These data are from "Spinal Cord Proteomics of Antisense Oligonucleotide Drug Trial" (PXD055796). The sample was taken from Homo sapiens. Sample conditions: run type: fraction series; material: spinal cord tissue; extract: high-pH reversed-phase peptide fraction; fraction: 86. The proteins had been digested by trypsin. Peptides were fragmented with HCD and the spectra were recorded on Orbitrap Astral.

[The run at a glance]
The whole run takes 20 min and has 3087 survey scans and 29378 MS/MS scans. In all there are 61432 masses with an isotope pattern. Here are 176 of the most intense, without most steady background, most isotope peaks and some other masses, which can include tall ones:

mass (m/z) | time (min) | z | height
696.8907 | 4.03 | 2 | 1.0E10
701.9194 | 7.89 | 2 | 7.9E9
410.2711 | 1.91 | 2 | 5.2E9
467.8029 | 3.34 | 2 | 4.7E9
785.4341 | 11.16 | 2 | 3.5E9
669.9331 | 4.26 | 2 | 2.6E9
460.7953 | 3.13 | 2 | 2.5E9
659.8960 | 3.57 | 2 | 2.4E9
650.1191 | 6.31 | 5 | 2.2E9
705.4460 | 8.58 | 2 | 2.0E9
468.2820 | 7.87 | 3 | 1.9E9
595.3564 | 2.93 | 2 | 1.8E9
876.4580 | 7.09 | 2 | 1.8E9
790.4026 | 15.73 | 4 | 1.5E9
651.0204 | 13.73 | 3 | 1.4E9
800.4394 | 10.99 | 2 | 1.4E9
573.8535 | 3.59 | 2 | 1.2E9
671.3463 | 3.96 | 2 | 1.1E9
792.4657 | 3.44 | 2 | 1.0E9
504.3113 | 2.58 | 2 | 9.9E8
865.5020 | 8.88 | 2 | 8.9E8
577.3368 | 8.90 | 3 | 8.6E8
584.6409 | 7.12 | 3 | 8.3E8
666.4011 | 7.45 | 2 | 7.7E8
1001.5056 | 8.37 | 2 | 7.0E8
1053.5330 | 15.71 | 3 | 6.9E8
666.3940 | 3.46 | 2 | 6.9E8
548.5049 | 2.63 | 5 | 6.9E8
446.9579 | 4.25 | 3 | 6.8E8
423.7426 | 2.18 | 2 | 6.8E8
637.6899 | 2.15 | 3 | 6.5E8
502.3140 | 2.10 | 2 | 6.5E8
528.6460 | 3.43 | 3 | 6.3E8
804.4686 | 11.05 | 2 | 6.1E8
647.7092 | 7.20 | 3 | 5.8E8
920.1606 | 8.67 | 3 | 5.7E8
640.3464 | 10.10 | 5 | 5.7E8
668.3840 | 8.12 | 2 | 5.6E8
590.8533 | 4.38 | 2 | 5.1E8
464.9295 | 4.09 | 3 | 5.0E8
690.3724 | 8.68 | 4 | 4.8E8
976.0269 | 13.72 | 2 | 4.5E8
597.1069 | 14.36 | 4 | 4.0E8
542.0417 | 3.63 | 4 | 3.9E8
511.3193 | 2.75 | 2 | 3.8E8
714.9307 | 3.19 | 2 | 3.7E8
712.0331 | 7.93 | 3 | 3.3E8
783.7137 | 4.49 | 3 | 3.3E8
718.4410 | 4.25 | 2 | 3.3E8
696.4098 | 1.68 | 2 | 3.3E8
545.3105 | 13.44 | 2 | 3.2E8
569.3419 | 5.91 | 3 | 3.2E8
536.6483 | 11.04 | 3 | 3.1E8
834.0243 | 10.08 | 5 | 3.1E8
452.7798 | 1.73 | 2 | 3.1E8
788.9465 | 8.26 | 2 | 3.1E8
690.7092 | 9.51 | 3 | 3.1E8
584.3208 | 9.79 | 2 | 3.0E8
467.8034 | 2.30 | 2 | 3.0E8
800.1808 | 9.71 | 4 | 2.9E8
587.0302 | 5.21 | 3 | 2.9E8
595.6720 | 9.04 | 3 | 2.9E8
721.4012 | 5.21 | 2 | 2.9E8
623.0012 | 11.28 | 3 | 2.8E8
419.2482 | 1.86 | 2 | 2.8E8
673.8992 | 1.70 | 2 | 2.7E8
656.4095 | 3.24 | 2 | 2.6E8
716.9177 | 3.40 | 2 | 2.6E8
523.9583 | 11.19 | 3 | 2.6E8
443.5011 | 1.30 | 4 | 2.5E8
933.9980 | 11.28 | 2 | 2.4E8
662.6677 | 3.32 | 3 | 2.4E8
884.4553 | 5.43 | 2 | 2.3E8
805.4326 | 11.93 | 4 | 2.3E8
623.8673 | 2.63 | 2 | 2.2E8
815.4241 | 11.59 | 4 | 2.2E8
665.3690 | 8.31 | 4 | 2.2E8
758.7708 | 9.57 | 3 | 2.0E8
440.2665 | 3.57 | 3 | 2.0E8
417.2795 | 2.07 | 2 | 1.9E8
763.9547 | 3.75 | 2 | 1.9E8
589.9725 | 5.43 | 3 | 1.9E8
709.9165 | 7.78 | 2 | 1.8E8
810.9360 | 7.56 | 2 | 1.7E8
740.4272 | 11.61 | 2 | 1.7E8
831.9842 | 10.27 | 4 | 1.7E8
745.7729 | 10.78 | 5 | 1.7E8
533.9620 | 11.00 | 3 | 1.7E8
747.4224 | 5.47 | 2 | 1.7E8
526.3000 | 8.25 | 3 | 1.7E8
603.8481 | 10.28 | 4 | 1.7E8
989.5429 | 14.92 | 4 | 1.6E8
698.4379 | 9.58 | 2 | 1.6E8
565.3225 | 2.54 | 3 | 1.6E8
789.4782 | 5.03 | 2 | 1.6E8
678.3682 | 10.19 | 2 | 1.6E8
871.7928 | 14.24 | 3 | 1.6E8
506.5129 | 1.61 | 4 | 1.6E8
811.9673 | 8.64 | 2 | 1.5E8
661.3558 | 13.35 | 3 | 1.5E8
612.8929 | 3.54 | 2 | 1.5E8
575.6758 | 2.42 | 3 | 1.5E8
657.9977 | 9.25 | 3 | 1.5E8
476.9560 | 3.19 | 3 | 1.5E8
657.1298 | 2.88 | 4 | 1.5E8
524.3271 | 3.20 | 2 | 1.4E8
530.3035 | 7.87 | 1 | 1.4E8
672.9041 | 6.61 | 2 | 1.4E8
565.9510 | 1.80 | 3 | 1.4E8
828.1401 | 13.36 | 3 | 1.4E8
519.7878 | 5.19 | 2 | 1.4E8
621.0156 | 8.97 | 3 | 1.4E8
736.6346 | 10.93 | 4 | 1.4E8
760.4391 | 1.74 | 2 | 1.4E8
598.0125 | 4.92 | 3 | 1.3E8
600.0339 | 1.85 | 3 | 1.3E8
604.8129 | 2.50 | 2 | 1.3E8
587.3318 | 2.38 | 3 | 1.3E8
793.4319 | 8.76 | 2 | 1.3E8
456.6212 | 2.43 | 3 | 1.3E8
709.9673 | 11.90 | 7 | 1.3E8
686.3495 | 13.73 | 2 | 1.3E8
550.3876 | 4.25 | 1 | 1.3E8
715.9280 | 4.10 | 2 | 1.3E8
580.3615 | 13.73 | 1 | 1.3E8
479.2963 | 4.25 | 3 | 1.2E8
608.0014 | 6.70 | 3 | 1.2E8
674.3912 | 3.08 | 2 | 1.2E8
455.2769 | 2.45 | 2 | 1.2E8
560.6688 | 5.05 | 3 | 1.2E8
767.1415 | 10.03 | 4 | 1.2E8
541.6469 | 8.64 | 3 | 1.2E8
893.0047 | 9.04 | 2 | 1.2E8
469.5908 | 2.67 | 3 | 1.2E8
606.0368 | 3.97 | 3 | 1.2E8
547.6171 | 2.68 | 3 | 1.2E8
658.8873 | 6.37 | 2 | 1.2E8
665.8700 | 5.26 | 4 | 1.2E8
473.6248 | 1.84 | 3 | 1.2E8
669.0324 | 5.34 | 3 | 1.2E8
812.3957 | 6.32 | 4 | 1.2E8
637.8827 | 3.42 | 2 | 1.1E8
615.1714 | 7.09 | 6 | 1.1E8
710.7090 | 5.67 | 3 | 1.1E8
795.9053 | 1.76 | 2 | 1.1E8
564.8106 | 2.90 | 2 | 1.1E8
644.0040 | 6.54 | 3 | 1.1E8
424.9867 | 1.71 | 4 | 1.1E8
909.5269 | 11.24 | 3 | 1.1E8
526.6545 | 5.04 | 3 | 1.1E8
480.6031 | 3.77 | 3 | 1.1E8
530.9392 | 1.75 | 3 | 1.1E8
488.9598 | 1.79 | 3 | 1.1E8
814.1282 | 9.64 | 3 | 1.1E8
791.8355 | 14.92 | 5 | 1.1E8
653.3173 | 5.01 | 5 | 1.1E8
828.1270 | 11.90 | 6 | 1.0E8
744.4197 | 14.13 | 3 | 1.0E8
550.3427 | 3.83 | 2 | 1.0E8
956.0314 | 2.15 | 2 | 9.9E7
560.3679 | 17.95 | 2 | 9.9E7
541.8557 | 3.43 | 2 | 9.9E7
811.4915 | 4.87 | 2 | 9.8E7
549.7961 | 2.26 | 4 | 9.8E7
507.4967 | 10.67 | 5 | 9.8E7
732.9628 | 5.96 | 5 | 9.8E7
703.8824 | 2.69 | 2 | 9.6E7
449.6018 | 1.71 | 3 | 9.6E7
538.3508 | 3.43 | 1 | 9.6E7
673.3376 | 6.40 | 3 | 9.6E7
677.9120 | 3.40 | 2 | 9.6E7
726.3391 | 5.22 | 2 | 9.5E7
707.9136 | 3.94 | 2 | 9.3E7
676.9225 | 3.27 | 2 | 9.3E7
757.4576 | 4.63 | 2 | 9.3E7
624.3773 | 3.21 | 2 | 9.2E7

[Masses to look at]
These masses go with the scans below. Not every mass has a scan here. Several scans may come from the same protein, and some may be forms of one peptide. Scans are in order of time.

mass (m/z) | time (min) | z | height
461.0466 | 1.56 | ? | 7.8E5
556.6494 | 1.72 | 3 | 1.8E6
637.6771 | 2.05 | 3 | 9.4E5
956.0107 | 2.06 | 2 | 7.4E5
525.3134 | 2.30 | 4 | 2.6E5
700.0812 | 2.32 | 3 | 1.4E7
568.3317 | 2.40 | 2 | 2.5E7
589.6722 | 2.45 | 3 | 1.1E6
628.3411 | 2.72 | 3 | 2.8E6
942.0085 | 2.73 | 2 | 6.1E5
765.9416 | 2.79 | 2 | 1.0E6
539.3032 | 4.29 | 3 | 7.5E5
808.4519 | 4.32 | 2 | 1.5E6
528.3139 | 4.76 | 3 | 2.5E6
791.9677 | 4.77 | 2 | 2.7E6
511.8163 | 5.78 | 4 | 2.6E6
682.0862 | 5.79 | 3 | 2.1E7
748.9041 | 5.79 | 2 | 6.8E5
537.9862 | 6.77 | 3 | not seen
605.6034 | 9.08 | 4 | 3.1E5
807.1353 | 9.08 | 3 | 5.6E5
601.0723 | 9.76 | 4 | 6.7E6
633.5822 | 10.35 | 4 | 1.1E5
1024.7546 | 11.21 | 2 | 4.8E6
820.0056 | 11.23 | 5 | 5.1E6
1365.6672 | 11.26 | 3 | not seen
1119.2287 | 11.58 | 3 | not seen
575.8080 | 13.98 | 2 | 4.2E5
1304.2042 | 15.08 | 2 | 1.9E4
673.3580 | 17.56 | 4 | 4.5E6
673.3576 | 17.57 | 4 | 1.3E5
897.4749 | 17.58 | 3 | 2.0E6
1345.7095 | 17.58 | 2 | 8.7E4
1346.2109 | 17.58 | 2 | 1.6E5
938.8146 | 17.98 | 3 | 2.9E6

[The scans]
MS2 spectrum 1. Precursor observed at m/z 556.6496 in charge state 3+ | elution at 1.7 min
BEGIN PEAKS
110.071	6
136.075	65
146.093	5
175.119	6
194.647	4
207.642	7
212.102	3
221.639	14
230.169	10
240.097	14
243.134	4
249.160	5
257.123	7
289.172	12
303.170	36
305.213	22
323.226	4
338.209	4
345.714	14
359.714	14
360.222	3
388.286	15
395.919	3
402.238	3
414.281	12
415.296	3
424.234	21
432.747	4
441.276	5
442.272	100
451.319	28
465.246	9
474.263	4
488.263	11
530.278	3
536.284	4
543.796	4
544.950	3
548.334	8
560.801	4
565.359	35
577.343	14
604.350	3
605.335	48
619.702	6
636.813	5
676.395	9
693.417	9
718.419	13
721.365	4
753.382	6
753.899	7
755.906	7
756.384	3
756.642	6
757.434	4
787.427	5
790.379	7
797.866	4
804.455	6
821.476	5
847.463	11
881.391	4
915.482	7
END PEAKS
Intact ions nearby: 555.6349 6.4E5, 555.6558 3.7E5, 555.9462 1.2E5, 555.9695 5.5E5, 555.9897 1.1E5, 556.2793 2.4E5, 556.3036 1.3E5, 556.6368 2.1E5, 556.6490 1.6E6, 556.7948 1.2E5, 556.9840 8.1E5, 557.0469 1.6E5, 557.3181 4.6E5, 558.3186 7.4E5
Annotation:
110.071 immonium H
136.075 immonium Y
221.639 b1++
243.134 internal LE
257.123 internal QQ
303.170 b2++
305.213 cleaved tag
359.714 b3++
414.281 a1
424.234 b4++
442.272 b1
451.319 y1
488.263 b5++
548.334 y2-NH3
565.359 y2
577.343 a2
605.335 b2
676.395 y3-NH3
693.417 y3
718.419 b3
804.455 y4-NH3
821.476 y4
847.463 b4
Top hit: [TMTpro]-HYLEQQNK[TMTpro]
Probability correct: 99%

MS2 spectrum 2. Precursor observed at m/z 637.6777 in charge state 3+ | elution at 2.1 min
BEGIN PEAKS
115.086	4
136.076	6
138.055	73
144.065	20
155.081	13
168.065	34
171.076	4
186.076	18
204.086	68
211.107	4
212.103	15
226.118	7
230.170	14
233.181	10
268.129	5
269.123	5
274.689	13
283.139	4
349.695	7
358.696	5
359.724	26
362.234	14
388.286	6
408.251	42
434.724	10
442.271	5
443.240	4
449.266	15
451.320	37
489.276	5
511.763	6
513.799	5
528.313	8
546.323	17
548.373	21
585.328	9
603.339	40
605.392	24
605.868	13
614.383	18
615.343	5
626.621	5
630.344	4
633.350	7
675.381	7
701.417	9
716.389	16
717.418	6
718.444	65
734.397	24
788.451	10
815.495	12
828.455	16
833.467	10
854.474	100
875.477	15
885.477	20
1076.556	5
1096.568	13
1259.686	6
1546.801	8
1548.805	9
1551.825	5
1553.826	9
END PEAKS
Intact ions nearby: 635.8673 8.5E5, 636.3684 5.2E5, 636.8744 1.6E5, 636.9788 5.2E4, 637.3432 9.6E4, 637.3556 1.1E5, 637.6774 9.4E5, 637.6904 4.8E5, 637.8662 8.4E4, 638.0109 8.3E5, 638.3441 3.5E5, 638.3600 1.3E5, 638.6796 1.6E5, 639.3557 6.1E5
Annotation:
136.076 immonium Y
138.055 oxonium HexNAc fragment
144.065 oxonium HexNAc fragment
168.065 oxonium HexNAc-2H2O
186.076 oxonium HexNAc-H2O
204.086 oxonium HexNAc
362.234 b1
449.266 b2
451.320 y1
528.313 b3-H2O
546.323 b3
614.383 y2
615.343 b4-H2O
630.344 y9++
633.350 b4
701.417 y3
716.389 b5-H2O
734.397 b5
788.451 y4
833.467 b6
854.474 Y0++
875.477 y5
1076.556 b9-H2O
1259.686 y9
Top hit: [TMTpro]-GSPSTVSSSYK[TMTpro] with O-linked sugar of composition HexNAc1 (+203.079 Da); the site is not settled
Probability correct: 90%

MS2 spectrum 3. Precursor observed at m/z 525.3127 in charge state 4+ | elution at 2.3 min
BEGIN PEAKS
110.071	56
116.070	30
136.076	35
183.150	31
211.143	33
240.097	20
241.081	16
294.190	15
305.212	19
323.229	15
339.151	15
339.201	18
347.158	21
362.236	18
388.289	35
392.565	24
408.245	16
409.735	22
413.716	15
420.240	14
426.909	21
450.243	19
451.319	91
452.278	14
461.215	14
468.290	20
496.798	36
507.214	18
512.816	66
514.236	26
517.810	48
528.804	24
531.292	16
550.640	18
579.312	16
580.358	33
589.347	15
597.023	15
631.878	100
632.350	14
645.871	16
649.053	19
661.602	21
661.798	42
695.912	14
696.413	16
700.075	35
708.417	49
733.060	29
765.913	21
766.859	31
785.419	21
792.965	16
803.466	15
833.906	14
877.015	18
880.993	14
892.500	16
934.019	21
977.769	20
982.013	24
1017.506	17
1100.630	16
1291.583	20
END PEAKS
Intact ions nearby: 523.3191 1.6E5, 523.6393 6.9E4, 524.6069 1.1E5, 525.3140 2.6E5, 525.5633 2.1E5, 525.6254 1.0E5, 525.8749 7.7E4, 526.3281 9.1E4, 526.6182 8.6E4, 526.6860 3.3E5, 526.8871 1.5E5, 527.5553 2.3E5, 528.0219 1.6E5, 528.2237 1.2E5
Annotation:
305.212 cleaved tag
339.201 internal PLQ
409.735 y4-H2O++
451.319 y1
517.810 b4-H2O++
580.358 y2
631.878 b6++
695.912 b7++
696.413 b7++ M+1
700.075 parent+++
708.417 y3
Top hit: [TMTpro]-EEGK[TMTpro]PLQQEK[TMTpro]
Probability correct: 90%

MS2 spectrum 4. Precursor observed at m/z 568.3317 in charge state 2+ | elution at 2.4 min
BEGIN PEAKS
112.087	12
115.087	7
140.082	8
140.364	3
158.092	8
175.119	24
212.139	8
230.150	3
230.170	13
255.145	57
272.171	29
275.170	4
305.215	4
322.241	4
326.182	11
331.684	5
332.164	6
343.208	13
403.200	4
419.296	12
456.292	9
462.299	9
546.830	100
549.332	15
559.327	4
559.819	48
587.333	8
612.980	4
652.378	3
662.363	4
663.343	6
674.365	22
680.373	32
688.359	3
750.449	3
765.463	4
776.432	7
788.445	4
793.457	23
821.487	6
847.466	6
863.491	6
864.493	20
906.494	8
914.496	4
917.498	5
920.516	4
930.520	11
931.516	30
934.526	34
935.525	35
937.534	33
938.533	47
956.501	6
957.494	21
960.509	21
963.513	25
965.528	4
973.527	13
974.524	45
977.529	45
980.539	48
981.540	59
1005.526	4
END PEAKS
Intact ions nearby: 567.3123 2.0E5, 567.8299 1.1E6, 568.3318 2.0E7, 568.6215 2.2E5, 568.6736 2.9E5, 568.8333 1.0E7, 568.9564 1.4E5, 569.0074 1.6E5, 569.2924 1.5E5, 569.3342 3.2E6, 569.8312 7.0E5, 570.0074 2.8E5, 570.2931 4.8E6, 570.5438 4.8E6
Annotation:
112.087 immonium R-NH3
158.092 y1-NH3
175.119 y1
255.145 y2-NH3
272.171 y2
305.215 cleaved tag
326.182 y3-NH3
332.164 internal SML
343.208 y3
403.200 internal SMLA
456.292 y4
462.299 b1
549.332 b2
559.327 parent-H2O++
559.819 parent-NH3++
587.333 y5
652.378 a3
662.363 b3-H2O
663.343 b3-NH3
674.365 y6
680.373 b3
765.463 a4
776.432 b4-NH3
793.457 b4
847.466 b5-NH3
864.493 b5
Top hit: [TMTpro]-R[Deamidated]SMLAPR
Probability correct: 90%

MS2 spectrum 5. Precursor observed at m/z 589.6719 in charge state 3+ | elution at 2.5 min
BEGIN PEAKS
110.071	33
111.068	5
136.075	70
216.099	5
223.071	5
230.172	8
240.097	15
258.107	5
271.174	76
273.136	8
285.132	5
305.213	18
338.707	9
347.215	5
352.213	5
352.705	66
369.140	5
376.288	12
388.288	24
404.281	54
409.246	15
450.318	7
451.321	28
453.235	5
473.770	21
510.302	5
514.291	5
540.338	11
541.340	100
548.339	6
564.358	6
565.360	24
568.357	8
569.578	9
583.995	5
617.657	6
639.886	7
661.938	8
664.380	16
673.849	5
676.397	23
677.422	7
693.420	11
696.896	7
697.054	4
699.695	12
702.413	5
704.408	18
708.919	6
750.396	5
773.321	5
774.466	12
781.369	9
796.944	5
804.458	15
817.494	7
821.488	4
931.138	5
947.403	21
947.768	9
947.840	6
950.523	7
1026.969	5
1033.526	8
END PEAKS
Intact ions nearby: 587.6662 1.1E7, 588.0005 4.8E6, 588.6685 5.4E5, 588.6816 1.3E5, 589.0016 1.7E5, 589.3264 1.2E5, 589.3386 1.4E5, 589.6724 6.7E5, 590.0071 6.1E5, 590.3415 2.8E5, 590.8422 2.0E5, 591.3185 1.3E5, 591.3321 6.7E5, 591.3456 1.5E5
Against scan 1, the neutral mass is about 99.07 Da heavier. The peaks in common include that scan's y1, y2, y3 and y4. Shifted by that mass, divided by the ion's charge: that scan's b1 to 541.340 (b2 here), b1++ to 271.174 (b2++ here), b2 to 704.408 (b3 here), b2++ to 352.705 (b3++ here), b3 to 817.494 (b4 here).
Annotation:
110.071 immonium H
136.075 immonium Y
240.097 internal EQ-H2O
258.107 internal EQ
271.174 b2++
305.213 cleaved tag
338.707 y3-NH3++
347.215 y3++
352.705 b3++
376.288 a1
404.281 b1
409.246 b4++
451.321 y1
473.770 b5++
541.340 b2
548.339 y2-NH3
565.360 y2
583.995 parent-NH3+++
673.849 y8-NH3++
676.397 a3
693.420 y3
704.408 b3
804.458 y4-NH3
817.494 b4
821.488 y4
950.523 y5
Top hit: [TMTpro]-VHYLEQQNK[TMTpro]
Probability correct: 99%

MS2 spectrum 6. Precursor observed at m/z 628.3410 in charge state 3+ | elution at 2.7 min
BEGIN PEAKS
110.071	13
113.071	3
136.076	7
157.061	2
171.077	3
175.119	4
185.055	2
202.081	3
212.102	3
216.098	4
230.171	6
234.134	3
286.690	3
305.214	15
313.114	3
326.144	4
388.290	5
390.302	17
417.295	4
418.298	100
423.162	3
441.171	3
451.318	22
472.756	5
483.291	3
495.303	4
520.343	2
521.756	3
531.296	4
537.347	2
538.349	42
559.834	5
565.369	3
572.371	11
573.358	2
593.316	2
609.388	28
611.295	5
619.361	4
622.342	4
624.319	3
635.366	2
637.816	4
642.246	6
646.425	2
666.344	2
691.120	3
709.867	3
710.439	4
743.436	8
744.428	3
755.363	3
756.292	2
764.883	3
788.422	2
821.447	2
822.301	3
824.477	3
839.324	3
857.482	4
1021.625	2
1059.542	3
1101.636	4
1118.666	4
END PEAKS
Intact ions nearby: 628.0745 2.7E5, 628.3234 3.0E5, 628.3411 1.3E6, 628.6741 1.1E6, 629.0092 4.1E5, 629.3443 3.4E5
Annotation:
202.081 internal NS
212.102 internal PGG
216.098 internal NT
305.214 cleaved tag
326.144 internal PGGN
390.302 a1
418.298 b1
451.318 y1
520.343 y2-H2O
538.349 y2
572.371 b3
609.388 y3
622.342 parent-H2O+++
710.439 y4
743.436 b5
824.477 y5
857.482 b6
1059.542 b8
Top hit: [TMTpro]-LPGGNNSN[Deamidated]NTASK[TMTpro]
Probability correct: 90%

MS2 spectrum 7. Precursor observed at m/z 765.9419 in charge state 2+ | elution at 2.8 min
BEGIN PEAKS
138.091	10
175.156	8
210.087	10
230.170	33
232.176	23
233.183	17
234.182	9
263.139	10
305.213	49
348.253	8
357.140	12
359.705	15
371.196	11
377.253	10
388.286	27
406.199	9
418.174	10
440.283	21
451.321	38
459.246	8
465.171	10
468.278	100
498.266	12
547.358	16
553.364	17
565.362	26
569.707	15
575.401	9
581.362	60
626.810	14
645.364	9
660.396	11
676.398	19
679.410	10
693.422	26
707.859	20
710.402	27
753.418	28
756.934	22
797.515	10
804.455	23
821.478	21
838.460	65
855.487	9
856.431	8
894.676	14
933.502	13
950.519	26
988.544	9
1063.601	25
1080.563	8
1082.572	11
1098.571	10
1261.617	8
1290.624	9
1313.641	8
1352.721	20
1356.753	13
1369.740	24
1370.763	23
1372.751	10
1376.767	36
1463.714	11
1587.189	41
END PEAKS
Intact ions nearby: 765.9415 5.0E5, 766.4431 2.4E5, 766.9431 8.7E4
Compared with scan 1, this peptide measures about 137.06 Da lighter. Shared peaks include scan 1's y1, y2, y3 and y4. Moved by the same mass: scan 1's b2 to 468.278 (b1 here), b3 to 581.362 (b2 here), b4 to 710.402 (b3 here).
Annotation:
305.213 cleaved tag
440.283 a1
451.321 y1
468.278 b1
553.364 a2
565.362 y2
581.362 b2
676.398 y3-NH3
693.422 y3
710.402 b3
756.934 parent-H2O++
804.455 y4-NH3
821.478 y4
838.460 b4
933.502 y5-NH3
950.519 y5
1063.601 y6
1080.563 b6
Top hit: [TMTpro]-YLEQQNK[TMTpro]
Probability correct: 99%

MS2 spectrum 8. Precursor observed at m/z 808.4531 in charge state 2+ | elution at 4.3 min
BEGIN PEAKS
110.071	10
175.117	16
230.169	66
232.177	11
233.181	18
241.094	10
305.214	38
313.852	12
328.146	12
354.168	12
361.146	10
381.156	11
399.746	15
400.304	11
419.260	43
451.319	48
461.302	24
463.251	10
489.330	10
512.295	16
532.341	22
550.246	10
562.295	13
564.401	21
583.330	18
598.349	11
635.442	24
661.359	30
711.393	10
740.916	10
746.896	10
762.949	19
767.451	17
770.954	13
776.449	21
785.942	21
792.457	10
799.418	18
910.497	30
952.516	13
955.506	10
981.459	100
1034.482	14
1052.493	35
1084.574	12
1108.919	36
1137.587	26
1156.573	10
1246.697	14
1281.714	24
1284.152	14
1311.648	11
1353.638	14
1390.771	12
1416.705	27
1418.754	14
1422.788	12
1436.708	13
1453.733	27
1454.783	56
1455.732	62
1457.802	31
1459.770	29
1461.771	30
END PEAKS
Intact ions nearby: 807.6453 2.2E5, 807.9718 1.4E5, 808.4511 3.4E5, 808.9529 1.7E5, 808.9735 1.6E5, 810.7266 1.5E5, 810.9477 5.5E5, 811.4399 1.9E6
Annotation:
305.214 cleaved tag
419.260 b1
451.319 y1
532.341 b2
564.401 y2
635.442 y3
910.497 y5
981.459 b6
1034.482 b7-H2O
1052.493 b7
1084.574 y7
Top hit: [TMTpro]-NLSSC[Carbamidomethyl]DALK[TMTpro]
Probability correct: 99%

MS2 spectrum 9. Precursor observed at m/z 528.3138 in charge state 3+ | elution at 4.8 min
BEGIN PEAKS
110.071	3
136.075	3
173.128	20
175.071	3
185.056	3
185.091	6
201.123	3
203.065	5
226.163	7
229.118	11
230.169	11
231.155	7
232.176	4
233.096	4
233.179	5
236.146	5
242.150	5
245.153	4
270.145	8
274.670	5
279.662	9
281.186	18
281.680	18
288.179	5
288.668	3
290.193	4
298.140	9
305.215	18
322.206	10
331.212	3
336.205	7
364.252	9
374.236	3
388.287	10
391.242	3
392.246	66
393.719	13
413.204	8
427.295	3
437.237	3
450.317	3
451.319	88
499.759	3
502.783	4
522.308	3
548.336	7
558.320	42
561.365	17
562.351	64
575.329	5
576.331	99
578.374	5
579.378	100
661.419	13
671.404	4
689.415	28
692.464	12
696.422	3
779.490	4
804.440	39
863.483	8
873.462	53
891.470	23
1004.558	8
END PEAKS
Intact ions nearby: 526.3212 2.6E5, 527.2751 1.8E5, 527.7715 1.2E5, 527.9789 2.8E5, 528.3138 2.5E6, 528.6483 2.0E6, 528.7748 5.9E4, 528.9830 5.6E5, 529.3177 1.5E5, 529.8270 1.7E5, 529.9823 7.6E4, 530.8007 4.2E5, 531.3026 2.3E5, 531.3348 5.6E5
Annotation:
173.128 internal SI-CO
175.071 internal DS-CO
185.056 internal DS-H2O
185.091 internal PS
201.123 internal SI
203.065 internal DS
226.163 y1++
229.118 internal ID
242.150 internal IQ
281.680 y2-NH3++
290.193 y2++
305.215 cleaved tag
364.252 a1
392.246 b1
413.204 internal PSID
451.319 y1
522.308 parent-H2O+++
548.336 a3
558.320 b3-H2O
561.365 y2-H2O
562.351 y2-NH3
576.331 b3
579.378 y2
661.419 a4
671.404 b4-H2O
689.415 b4
692.464 y3
779.490 y4
804.440 b5
863.483 a6
873.462 b6-H2O
891.470 b6
1004.558 b7
Top hit: [TMTpro]-SPSIDSIQK[TMTpro]
Probability correct: 99%

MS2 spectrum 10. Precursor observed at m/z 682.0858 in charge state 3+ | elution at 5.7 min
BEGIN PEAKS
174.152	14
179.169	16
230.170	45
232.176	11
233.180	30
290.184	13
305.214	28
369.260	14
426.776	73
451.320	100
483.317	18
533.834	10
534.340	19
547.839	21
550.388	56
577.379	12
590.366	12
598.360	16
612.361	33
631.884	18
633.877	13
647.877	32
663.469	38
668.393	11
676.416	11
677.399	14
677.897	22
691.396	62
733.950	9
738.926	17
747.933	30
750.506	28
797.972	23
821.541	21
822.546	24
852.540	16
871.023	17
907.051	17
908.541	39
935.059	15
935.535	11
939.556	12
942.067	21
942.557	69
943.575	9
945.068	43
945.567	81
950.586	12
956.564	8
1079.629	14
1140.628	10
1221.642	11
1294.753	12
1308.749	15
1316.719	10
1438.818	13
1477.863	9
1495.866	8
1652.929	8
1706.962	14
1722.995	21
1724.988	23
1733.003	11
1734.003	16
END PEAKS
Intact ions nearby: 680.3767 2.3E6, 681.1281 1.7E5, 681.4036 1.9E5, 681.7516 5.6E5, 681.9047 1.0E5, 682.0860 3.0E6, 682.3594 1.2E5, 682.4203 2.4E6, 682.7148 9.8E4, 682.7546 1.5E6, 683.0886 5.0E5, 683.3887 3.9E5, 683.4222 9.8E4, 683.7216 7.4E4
Annotation:
305.214 cleaved tag
369.260 b1++
426.776 b2++
451.320 y1
483.317 b3++
547.839 b4++
550.388 y2
612.361 b5++
647.877 b6++
663.469 y3
676.416 parent-NH3+++
691.396 b7++
738.926 b8-H2O++
747.933 b8++
750.506 y4
821.541 y5
852.540 b2
950.586 y6
1079.629 y7
1294.753 b6
1477.863 b8-NH3
Top hit: [TMTpro]-K[TMTpro]DIEEASLVK[TMTpro]
Probability correct: 99%

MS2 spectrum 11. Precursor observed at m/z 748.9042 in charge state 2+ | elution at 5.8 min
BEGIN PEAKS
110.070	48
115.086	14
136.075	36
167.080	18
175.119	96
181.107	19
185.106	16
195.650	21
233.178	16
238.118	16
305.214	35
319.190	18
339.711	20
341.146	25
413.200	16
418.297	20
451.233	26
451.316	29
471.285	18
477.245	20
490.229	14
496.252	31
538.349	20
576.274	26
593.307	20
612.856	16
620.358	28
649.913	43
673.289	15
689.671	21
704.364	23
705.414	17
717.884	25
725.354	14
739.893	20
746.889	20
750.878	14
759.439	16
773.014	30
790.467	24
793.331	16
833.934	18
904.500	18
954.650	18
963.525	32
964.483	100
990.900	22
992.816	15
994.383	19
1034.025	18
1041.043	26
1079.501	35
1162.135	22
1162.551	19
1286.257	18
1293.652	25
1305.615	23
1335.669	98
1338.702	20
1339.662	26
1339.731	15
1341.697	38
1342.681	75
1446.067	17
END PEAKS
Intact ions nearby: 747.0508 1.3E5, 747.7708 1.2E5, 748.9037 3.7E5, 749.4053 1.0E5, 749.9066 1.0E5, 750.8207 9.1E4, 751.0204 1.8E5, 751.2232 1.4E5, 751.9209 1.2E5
Annotation:
136.075 immonium Y
175.119 y1
305.214 cleaved tag
418.297 b1
496.252 y4
576.274 y5-NH3
593.307 y5
620.358 b3
739.893 parent-H2O++
790.467 b5
904.500 b6
964.483 y9
1079.501 y10
Top hit: [TMTpro]-LDSLGNPSAYR
Probability correct: 99%

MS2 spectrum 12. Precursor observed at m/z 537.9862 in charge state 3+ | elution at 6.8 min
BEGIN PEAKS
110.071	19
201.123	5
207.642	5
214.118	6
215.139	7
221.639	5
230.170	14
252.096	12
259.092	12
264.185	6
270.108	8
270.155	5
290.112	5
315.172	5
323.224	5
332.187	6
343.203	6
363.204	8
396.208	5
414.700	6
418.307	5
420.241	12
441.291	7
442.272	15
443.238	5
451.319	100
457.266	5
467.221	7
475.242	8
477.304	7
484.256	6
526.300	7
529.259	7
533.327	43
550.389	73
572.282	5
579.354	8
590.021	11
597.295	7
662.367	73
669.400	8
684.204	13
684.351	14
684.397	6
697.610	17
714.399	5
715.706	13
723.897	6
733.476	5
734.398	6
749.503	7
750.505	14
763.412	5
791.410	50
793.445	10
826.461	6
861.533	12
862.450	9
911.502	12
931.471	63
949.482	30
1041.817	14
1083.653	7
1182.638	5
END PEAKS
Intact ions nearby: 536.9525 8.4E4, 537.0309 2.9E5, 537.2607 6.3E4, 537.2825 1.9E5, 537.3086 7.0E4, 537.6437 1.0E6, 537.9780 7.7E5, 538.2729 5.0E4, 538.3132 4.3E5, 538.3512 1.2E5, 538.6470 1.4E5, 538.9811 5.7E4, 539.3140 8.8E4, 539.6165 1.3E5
Against scan 10, the neutral mass is about 432.30 Da lighter. Shared peaks include scan 10's y1, y2 and y4. Moved by the same mass: that scan's b2 to 420.241 (b1 here), b6 to 862.450 (b5 here).
Annotation:
201.123 internal SL
259.092 internal EE
420.241 b1
451.319 y1
533.327 b2
550.389 y2
662.367 b3
733.476 y4-NH3
750.505 y4
763.412 a4
791.410 b4
862.450 b5
931.471 b6-H2O
949.482 b6
Top hit: [TMTpro]-DIEEASLVK[TMTpro]
Probability correct: 99%

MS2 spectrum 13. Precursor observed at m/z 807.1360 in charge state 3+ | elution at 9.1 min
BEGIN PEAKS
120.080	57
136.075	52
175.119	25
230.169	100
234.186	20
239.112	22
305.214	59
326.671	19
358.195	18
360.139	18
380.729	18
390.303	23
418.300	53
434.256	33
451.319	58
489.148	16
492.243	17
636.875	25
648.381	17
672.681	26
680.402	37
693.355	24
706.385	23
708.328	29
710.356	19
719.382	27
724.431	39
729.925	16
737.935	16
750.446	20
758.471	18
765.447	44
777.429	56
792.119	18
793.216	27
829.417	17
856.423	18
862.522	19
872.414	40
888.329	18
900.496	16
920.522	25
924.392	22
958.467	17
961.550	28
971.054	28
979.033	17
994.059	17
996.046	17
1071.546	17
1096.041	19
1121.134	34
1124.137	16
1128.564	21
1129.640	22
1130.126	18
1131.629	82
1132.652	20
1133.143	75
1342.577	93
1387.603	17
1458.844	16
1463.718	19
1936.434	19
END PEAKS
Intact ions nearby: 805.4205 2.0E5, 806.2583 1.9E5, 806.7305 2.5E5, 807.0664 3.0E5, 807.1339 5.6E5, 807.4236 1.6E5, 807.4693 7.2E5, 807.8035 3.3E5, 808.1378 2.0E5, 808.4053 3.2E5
Annotation:
305.214 cleaved tag
360.139 internal TEE
390.303 a1
418.300 b1
451.319 y1
636.875 y5++
648.381 b3
729.925 y7++
750.446 internal VSMK[TMTpro]
765.447 y8++
777.429 b4
920.522 b11++
961.550 b6
1129.640 b8-H2O
1458.844 y7
Top hit: [TMTpro]-ITEELAVSMK[TMTpro]EEK[TMTpro]
Probability correct: 99%

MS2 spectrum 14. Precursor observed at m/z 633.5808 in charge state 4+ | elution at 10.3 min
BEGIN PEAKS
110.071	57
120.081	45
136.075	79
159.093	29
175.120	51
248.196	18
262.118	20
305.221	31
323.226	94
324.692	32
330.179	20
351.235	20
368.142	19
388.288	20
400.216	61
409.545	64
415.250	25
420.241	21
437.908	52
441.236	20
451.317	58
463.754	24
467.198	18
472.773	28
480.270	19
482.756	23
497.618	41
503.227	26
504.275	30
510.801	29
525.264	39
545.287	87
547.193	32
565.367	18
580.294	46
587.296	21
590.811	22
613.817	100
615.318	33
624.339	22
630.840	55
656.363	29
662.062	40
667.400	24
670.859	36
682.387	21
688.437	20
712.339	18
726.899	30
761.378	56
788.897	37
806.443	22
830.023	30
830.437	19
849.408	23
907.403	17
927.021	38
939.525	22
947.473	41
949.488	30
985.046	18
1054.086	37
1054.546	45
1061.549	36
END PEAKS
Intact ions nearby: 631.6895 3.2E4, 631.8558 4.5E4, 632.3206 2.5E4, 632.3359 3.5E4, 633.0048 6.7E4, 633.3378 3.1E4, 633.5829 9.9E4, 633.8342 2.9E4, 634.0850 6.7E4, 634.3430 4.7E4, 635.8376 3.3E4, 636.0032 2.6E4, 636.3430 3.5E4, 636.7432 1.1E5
Annotation:
110.071 immonium H
175.120 y1
400.216 y3-NH3
482.756 b5++
504.275 y4
587.296 y9++
615.318 b7++
688.437 b3
761.378 y6
947.473 b5-NH3
949.488 b12++
Top hit: [TMTpro]-RQVM[Oxidation]EQHQQQRQESLER isolated at M+1
Probability correct: 90%

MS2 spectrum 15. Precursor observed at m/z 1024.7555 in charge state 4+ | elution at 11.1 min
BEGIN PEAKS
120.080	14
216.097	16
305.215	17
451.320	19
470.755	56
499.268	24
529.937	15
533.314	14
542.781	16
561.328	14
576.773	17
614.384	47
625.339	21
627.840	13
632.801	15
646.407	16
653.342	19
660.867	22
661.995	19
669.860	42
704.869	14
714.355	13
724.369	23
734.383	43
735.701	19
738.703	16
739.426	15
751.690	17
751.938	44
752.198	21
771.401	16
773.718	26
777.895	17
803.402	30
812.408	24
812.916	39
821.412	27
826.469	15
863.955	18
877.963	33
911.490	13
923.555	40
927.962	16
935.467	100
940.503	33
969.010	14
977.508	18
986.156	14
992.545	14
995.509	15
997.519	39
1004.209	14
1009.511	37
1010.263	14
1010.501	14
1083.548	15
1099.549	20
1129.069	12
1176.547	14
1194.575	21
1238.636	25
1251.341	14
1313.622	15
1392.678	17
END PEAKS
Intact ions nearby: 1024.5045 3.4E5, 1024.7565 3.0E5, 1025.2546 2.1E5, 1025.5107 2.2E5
Annotation:
120.080 immonium F
305.215 cleaved tag
451.320 y1
470.755 y6++
499.268 y7++
542.781 y8++
614.384 y2
739.426 b4
826.469 b5
940.503 y6
997.519 y7
Top hit: [TMTpro]-LAYSSAM[Oxidation]LSSAESSLDFSQSSSLLNGGSGPGGDYK[TMTpro] isolated at M+1
Probability correct: 50%
Runners-up: [TMTpro]-LAYSSAM[Oxidation]LSSAESSLDFSQSSSLLN[Deamidated]GGSGPGGDYK[TMTpro] [10%]
The extra dalton could be deamidation or an isotope peak.

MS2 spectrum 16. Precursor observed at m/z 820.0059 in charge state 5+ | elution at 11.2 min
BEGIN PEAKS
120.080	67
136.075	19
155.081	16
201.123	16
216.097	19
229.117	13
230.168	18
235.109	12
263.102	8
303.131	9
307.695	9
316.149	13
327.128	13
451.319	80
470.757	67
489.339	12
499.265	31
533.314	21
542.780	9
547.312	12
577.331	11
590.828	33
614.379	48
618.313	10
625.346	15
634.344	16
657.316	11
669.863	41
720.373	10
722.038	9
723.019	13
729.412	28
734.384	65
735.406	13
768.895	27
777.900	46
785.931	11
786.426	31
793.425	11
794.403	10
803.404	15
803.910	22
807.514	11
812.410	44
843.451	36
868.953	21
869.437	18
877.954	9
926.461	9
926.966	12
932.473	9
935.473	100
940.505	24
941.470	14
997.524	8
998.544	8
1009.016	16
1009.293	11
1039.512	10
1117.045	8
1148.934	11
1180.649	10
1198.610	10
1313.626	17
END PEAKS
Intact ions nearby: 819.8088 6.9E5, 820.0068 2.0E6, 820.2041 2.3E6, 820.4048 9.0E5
Annotation:
120.080 immonium F
136.075 immonium Y
303.131 internal SQS
307.695 y2++
316.149 internal SLD
327.128 internal PGGD
451.319 y1
470.757 y6++
489.339 b2
499.265 y7++
542.780 y8++
614.379 y2
729.412 y3
786.426 y4
843.451 y5
940.505 y6
997.524 y7
1180.649 b9-CH4SO
1198.610 y10
Top hit: [TMTpro]-LAYSSAM[Oxidation]LSSAESSLDFSQSSSLLNGGSGPGGDYK[TMTpro] isolated at M+1
Probability correct: 50%
Runners-up: [TMTpro]-LAYSSAM[Oxidation]LSSAESSLDFSQSSSLLN[Deamidated]GGSGPGGDYK[TMTpro] [40%]
The extra dalton could be deamidation or an isotope peak.

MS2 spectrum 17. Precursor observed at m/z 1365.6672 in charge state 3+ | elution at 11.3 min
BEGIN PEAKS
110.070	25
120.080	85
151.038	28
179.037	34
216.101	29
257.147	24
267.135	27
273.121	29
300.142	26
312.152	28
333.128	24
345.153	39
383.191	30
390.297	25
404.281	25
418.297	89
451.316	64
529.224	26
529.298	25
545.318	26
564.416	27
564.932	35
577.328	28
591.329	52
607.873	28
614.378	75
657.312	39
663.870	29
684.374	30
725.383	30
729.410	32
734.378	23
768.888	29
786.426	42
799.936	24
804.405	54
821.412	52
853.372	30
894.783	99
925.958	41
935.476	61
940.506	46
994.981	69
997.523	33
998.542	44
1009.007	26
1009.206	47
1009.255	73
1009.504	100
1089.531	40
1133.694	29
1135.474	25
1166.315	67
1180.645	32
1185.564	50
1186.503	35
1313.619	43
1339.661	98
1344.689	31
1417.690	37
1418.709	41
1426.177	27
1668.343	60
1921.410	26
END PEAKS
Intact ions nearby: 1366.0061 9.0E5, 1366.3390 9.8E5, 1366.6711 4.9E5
Annotation:
120.080 immonium F
390.297 a1
418.297 b1
451.316 y1
614.378 y2
729.410 y3
786.426 y4
940.506 y6
997.523 y7
1180.645 b9-CH4SO
1417.690 y26-NH3++
1426.177 y26++
Top hit: [TMTpro]-LAYSSAM[Oxidation]LSSAESSLDFSQSSSLLNGGSGPGGDYK[TMTpro]
Probability correct: 60%

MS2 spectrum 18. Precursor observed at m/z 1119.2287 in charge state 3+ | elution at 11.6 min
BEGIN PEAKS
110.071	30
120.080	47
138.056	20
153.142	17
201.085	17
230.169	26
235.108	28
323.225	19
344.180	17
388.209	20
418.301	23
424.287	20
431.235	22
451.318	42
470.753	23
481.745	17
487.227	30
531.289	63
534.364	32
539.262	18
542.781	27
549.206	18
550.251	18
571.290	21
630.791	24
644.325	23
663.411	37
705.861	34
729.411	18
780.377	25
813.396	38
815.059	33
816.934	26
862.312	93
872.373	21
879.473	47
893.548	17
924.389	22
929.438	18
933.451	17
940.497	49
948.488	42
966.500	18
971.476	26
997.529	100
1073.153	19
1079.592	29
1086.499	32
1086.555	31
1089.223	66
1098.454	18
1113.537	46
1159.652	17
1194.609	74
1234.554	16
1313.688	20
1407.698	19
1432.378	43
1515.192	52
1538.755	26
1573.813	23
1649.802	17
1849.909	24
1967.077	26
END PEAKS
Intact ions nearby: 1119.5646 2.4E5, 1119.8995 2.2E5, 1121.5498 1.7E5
Annotation:
120.080 immonium F
418.301 b1
451.318 y1
470.753 y6++
542.781 y8++
571.290 y9++
729.411 y3
879.473 b6
940.497 y6
948.488 b7-H2O
966.500 b7
997.529 y7
1079.592 b8
1113.537 parent-NH3+++
1194.609 b9
1407.698 y12-H2O
1538.755 b12-H2O
Top hit: [TMTpro]-LSSAESSLDFSQSSSLLNGGSGPGGDYK[TMTpro]
Probability correct: 90%

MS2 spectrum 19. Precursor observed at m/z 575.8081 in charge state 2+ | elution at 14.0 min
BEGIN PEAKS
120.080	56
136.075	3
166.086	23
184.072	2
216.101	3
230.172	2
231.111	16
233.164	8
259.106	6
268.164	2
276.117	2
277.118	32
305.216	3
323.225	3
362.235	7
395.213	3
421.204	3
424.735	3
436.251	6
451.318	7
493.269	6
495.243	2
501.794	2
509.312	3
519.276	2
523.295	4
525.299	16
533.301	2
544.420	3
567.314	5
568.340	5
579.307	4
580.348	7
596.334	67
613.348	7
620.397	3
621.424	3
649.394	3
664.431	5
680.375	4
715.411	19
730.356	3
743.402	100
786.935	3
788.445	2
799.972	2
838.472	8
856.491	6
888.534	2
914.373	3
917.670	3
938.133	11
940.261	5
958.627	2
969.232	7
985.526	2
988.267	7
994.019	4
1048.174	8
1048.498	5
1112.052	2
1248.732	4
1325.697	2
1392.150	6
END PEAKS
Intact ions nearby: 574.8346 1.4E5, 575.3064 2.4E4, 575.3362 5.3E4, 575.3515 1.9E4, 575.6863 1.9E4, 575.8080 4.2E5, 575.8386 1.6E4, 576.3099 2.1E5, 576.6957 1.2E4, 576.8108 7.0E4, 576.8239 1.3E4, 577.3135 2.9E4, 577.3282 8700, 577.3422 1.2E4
Annotation:
120.080 immonium F
136.075 immonium Y
166.086 y1
277.118 y2-H2O
305.216 cleaved tag
362.235 b1
509.312 b2
580.348 b3
715.411 a4
743.402 b4
838.472 b5-H2O
856.491 b5
985.526 b6
Top hit: [TMTpro]-GFAYIEF
Probability correct: 95%

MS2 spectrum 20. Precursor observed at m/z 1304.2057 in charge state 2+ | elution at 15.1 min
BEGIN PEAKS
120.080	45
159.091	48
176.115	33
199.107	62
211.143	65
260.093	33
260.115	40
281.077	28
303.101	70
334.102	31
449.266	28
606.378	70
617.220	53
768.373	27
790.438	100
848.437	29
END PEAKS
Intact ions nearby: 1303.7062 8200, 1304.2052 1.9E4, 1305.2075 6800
Annotation: none made
Top hit: no confident match

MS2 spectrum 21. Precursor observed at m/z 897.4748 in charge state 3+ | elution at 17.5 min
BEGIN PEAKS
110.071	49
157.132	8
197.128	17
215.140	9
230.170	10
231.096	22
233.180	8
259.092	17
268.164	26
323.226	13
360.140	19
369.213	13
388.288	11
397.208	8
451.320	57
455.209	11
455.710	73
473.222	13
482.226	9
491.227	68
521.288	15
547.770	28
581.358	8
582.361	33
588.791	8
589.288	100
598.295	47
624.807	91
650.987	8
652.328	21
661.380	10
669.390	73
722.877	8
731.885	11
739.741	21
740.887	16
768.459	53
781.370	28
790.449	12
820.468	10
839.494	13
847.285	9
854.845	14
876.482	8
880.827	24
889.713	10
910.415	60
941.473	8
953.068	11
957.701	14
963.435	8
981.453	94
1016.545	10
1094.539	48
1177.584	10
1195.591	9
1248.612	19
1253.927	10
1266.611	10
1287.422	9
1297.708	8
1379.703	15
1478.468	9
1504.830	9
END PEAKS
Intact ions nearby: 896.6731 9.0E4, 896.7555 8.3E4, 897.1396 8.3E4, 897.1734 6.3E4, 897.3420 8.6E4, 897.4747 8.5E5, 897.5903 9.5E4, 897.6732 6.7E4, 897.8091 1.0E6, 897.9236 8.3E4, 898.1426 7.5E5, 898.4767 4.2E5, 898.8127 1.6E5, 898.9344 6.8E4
Annotation:
360.140 internal TEE
451.320 y1
473.222 internal ITEE
521.288 b2
582.361 y2
652.328 b3
669.390 y3
768.459 y4
781.370 b4
839.494 y5
910.415 b5
963.435 b6-H2O
981.453 b6
1094.539 b7
1195.591 b8
1248.612 b9-H2O
1266.611 b9
1379.703 b10
Top hit: [TMTpro]-SEMEEALTAITEELAVSMK[TMTpro]
Probability correct: 99%

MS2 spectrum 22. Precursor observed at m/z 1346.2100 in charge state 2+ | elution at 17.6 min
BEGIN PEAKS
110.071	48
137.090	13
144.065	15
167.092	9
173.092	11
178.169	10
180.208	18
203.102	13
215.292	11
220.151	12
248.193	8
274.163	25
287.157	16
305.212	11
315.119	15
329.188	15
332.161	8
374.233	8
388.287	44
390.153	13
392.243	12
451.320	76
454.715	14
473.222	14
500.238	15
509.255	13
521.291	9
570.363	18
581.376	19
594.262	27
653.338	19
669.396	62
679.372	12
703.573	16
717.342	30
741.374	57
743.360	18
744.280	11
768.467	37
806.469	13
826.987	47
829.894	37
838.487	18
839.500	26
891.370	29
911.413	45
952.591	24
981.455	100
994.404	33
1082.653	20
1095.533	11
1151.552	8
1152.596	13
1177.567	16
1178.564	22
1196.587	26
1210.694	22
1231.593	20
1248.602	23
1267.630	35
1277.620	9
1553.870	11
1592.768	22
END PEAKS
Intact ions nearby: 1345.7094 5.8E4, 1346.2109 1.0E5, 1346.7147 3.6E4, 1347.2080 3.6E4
Annotation:
392.243 b1
451.320 y1
521.291 b2
669.396 y3
768.467 y4
839.500 y5
952.591 y6
981.455 b6
1177.567 b8-H2O
1178.564 b8-H2O M+1
1248.602 b9-H2O
Top hit: [TMTpro]-SEMEEALTAITEELAVSMK[TMTpro] isolated at M+1
Probability correct: 90%

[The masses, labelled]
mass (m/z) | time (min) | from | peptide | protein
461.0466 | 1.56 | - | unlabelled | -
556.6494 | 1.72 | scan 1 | [TMTpro]-HYLEQQNK[TMTpro] | NEFM
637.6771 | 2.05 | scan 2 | [TMTpro]-GSPSTVSSSYK[TMTpro] with O-linked sugar of composition HexNAc1 (+203.079 Da); the site is not settled | NEFM
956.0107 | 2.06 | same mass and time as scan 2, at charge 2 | [TMTpro]-GSPSTVSSSYK[TMTpro] plus O-linked sugar of composition HexNAc1 (+203.079 Da), site not determined | NEFM
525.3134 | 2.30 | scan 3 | [TMTpro]-EEGK[TMTpro]PLQQEK[TMTpro] | NEFM
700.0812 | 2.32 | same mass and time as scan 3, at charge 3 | [TMTpro]-EEGK[TMTpro]PLQQEK[TMTpro] | NEFM
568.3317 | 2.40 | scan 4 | [TMTpro]-R[Deamidated]SMLAPR | NEFM
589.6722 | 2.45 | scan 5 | [TMTpro]-VHYLEQQNK[TMTpro] | NEFM
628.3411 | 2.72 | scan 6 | [TMTpro]-LPGGNNSN[Deamidated]NTASK[TMTpro] | CTNND2
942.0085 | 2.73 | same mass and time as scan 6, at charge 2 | [TMTpro]-LPGGNNSN[Deamidated]NTASK[TMTpro] | CTNND2
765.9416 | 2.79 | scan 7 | [TMTpro]-YLEQQNK[TMTpro] | NEFM
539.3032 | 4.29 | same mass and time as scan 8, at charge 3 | [TMTpro]-NLSSC[Carbamidomethyl]DALK[TMTpro] | CTNND2
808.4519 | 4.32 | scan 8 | [TMTpro]-NLSSC[Carbamidomethyl]DALK[TMTpro] | CTNND2
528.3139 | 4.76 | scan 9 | [TMTpro]-SPSIDSIQK[TMTpro] | CTNND2 (or a close relative)
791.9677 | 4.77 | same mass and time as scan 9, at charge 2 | [TMTpro]-SPSIDSIQK[TMTpro] | CTNND2 (or a close relative)
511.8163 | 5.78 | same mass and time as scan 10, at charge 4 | [TMTpro]-K[TMTpro]DIEEASLVK[TMTpro] | NEFM
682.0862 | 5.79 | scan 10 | [TMTpro]-K[TMTpro]DIEEASLVK[TMTpro] | NEFM
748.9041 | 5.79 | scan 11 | [TMTpro]-LDSLGNPSAYR | NEFM
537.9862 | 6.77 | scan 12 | [TMTpro]-DIEEASLVK[TMTpro] | NEFM
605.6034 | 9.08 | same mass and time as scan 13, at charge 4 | [TMTpro]-ITEELAVSMK[TMTpro]EEK[TMTpro] | NEFM
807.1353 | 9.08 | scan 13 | [TMTpro]-ITEELAVSMK[TMTpro]EEK[TMTpro] | NEFM
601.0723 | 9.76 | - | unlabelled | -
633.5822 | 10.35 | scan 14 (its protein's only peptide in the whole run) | [TMTpro]-RQVM[Oxidation]EQHQQQRQESLER isolated at M+1 | EVL (rests on one peptide)
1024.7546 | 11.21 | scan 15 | [TMTpro]-LAYSSAM[Oxidation]LSSAESSLDFSQSSSLLNGGSGPGGDYK[TMTpro] isolated at M+1 (only a guess) | NEFM, if the peptide is right
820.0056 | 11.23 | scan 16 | [TMTpro]-LAYSSAM[Oxidation]LSSAESSLDFSQSSSLLNGGSGPGGDYK[TMTpro] isolated at M+1 (uncertain) | NEFM
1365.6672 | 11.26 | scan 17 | [TMTpro]-LAYSSAM[Oxidation]LSSAESSLDFSQSSSLLNGGSGPGGDYK[TMTpro] (uncertain) | NEFM, if the peptide is right
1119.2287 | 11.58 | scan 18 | [TMTpro]-LSSAESSLDFSQSSSLLNGGSGPGGDYK[TMTpro] | NEFM
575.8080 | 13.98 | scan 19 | [TMTpro]-GFAYIEF | PABPN1 (or a close relative)
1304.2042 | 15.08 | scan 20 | unlabelled | -
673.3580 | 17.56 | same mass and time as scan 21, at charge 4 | [TMTpro]-SEMEEALTAITEELAVSMK[TMTpro] | NEFM
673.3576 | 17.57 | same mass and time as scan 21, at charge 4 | [TMTpro]-SEMEEALTAITEELAVSMK[TMTpro] | NEFM
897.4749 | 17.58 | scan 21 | [TMTpro]-SEMEEALTAITEELAVSMK[TMTpro] | NEFM
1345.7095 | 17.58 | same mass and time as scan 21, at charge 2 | [TMTpro]-SEMEEALTAITEELAVSMK[TMTpro] | NEFM
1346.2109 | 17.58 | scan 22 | [TMTpro]-SEMEEALTAITEELAVSMK[TMTpro] isolated at M+1 | NEFM
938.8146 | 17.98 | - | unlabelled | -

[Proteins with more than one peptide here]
- Scans 1, 2, 3, 4, 5, 7, 10, 11, 12, 13, 16, 18, 21 and 22: 13 peptides of Neurofilament medium polypeptide (NEFM, P07197). These scans cover residues 5-15, 43-95, 119-127, 208-217, 467-488 and 763-772 of its 916 residues. Scans 15 and 17 may belong here too.
- Scans 6, 8 and 9: 3 peptides of Catenin delta-2 (CTNND2, Q9UQB3). These scans cover residues 532-540, 663-671 and 941-953 of its 1225 residues. 1 of the peptides could also come from a close relative.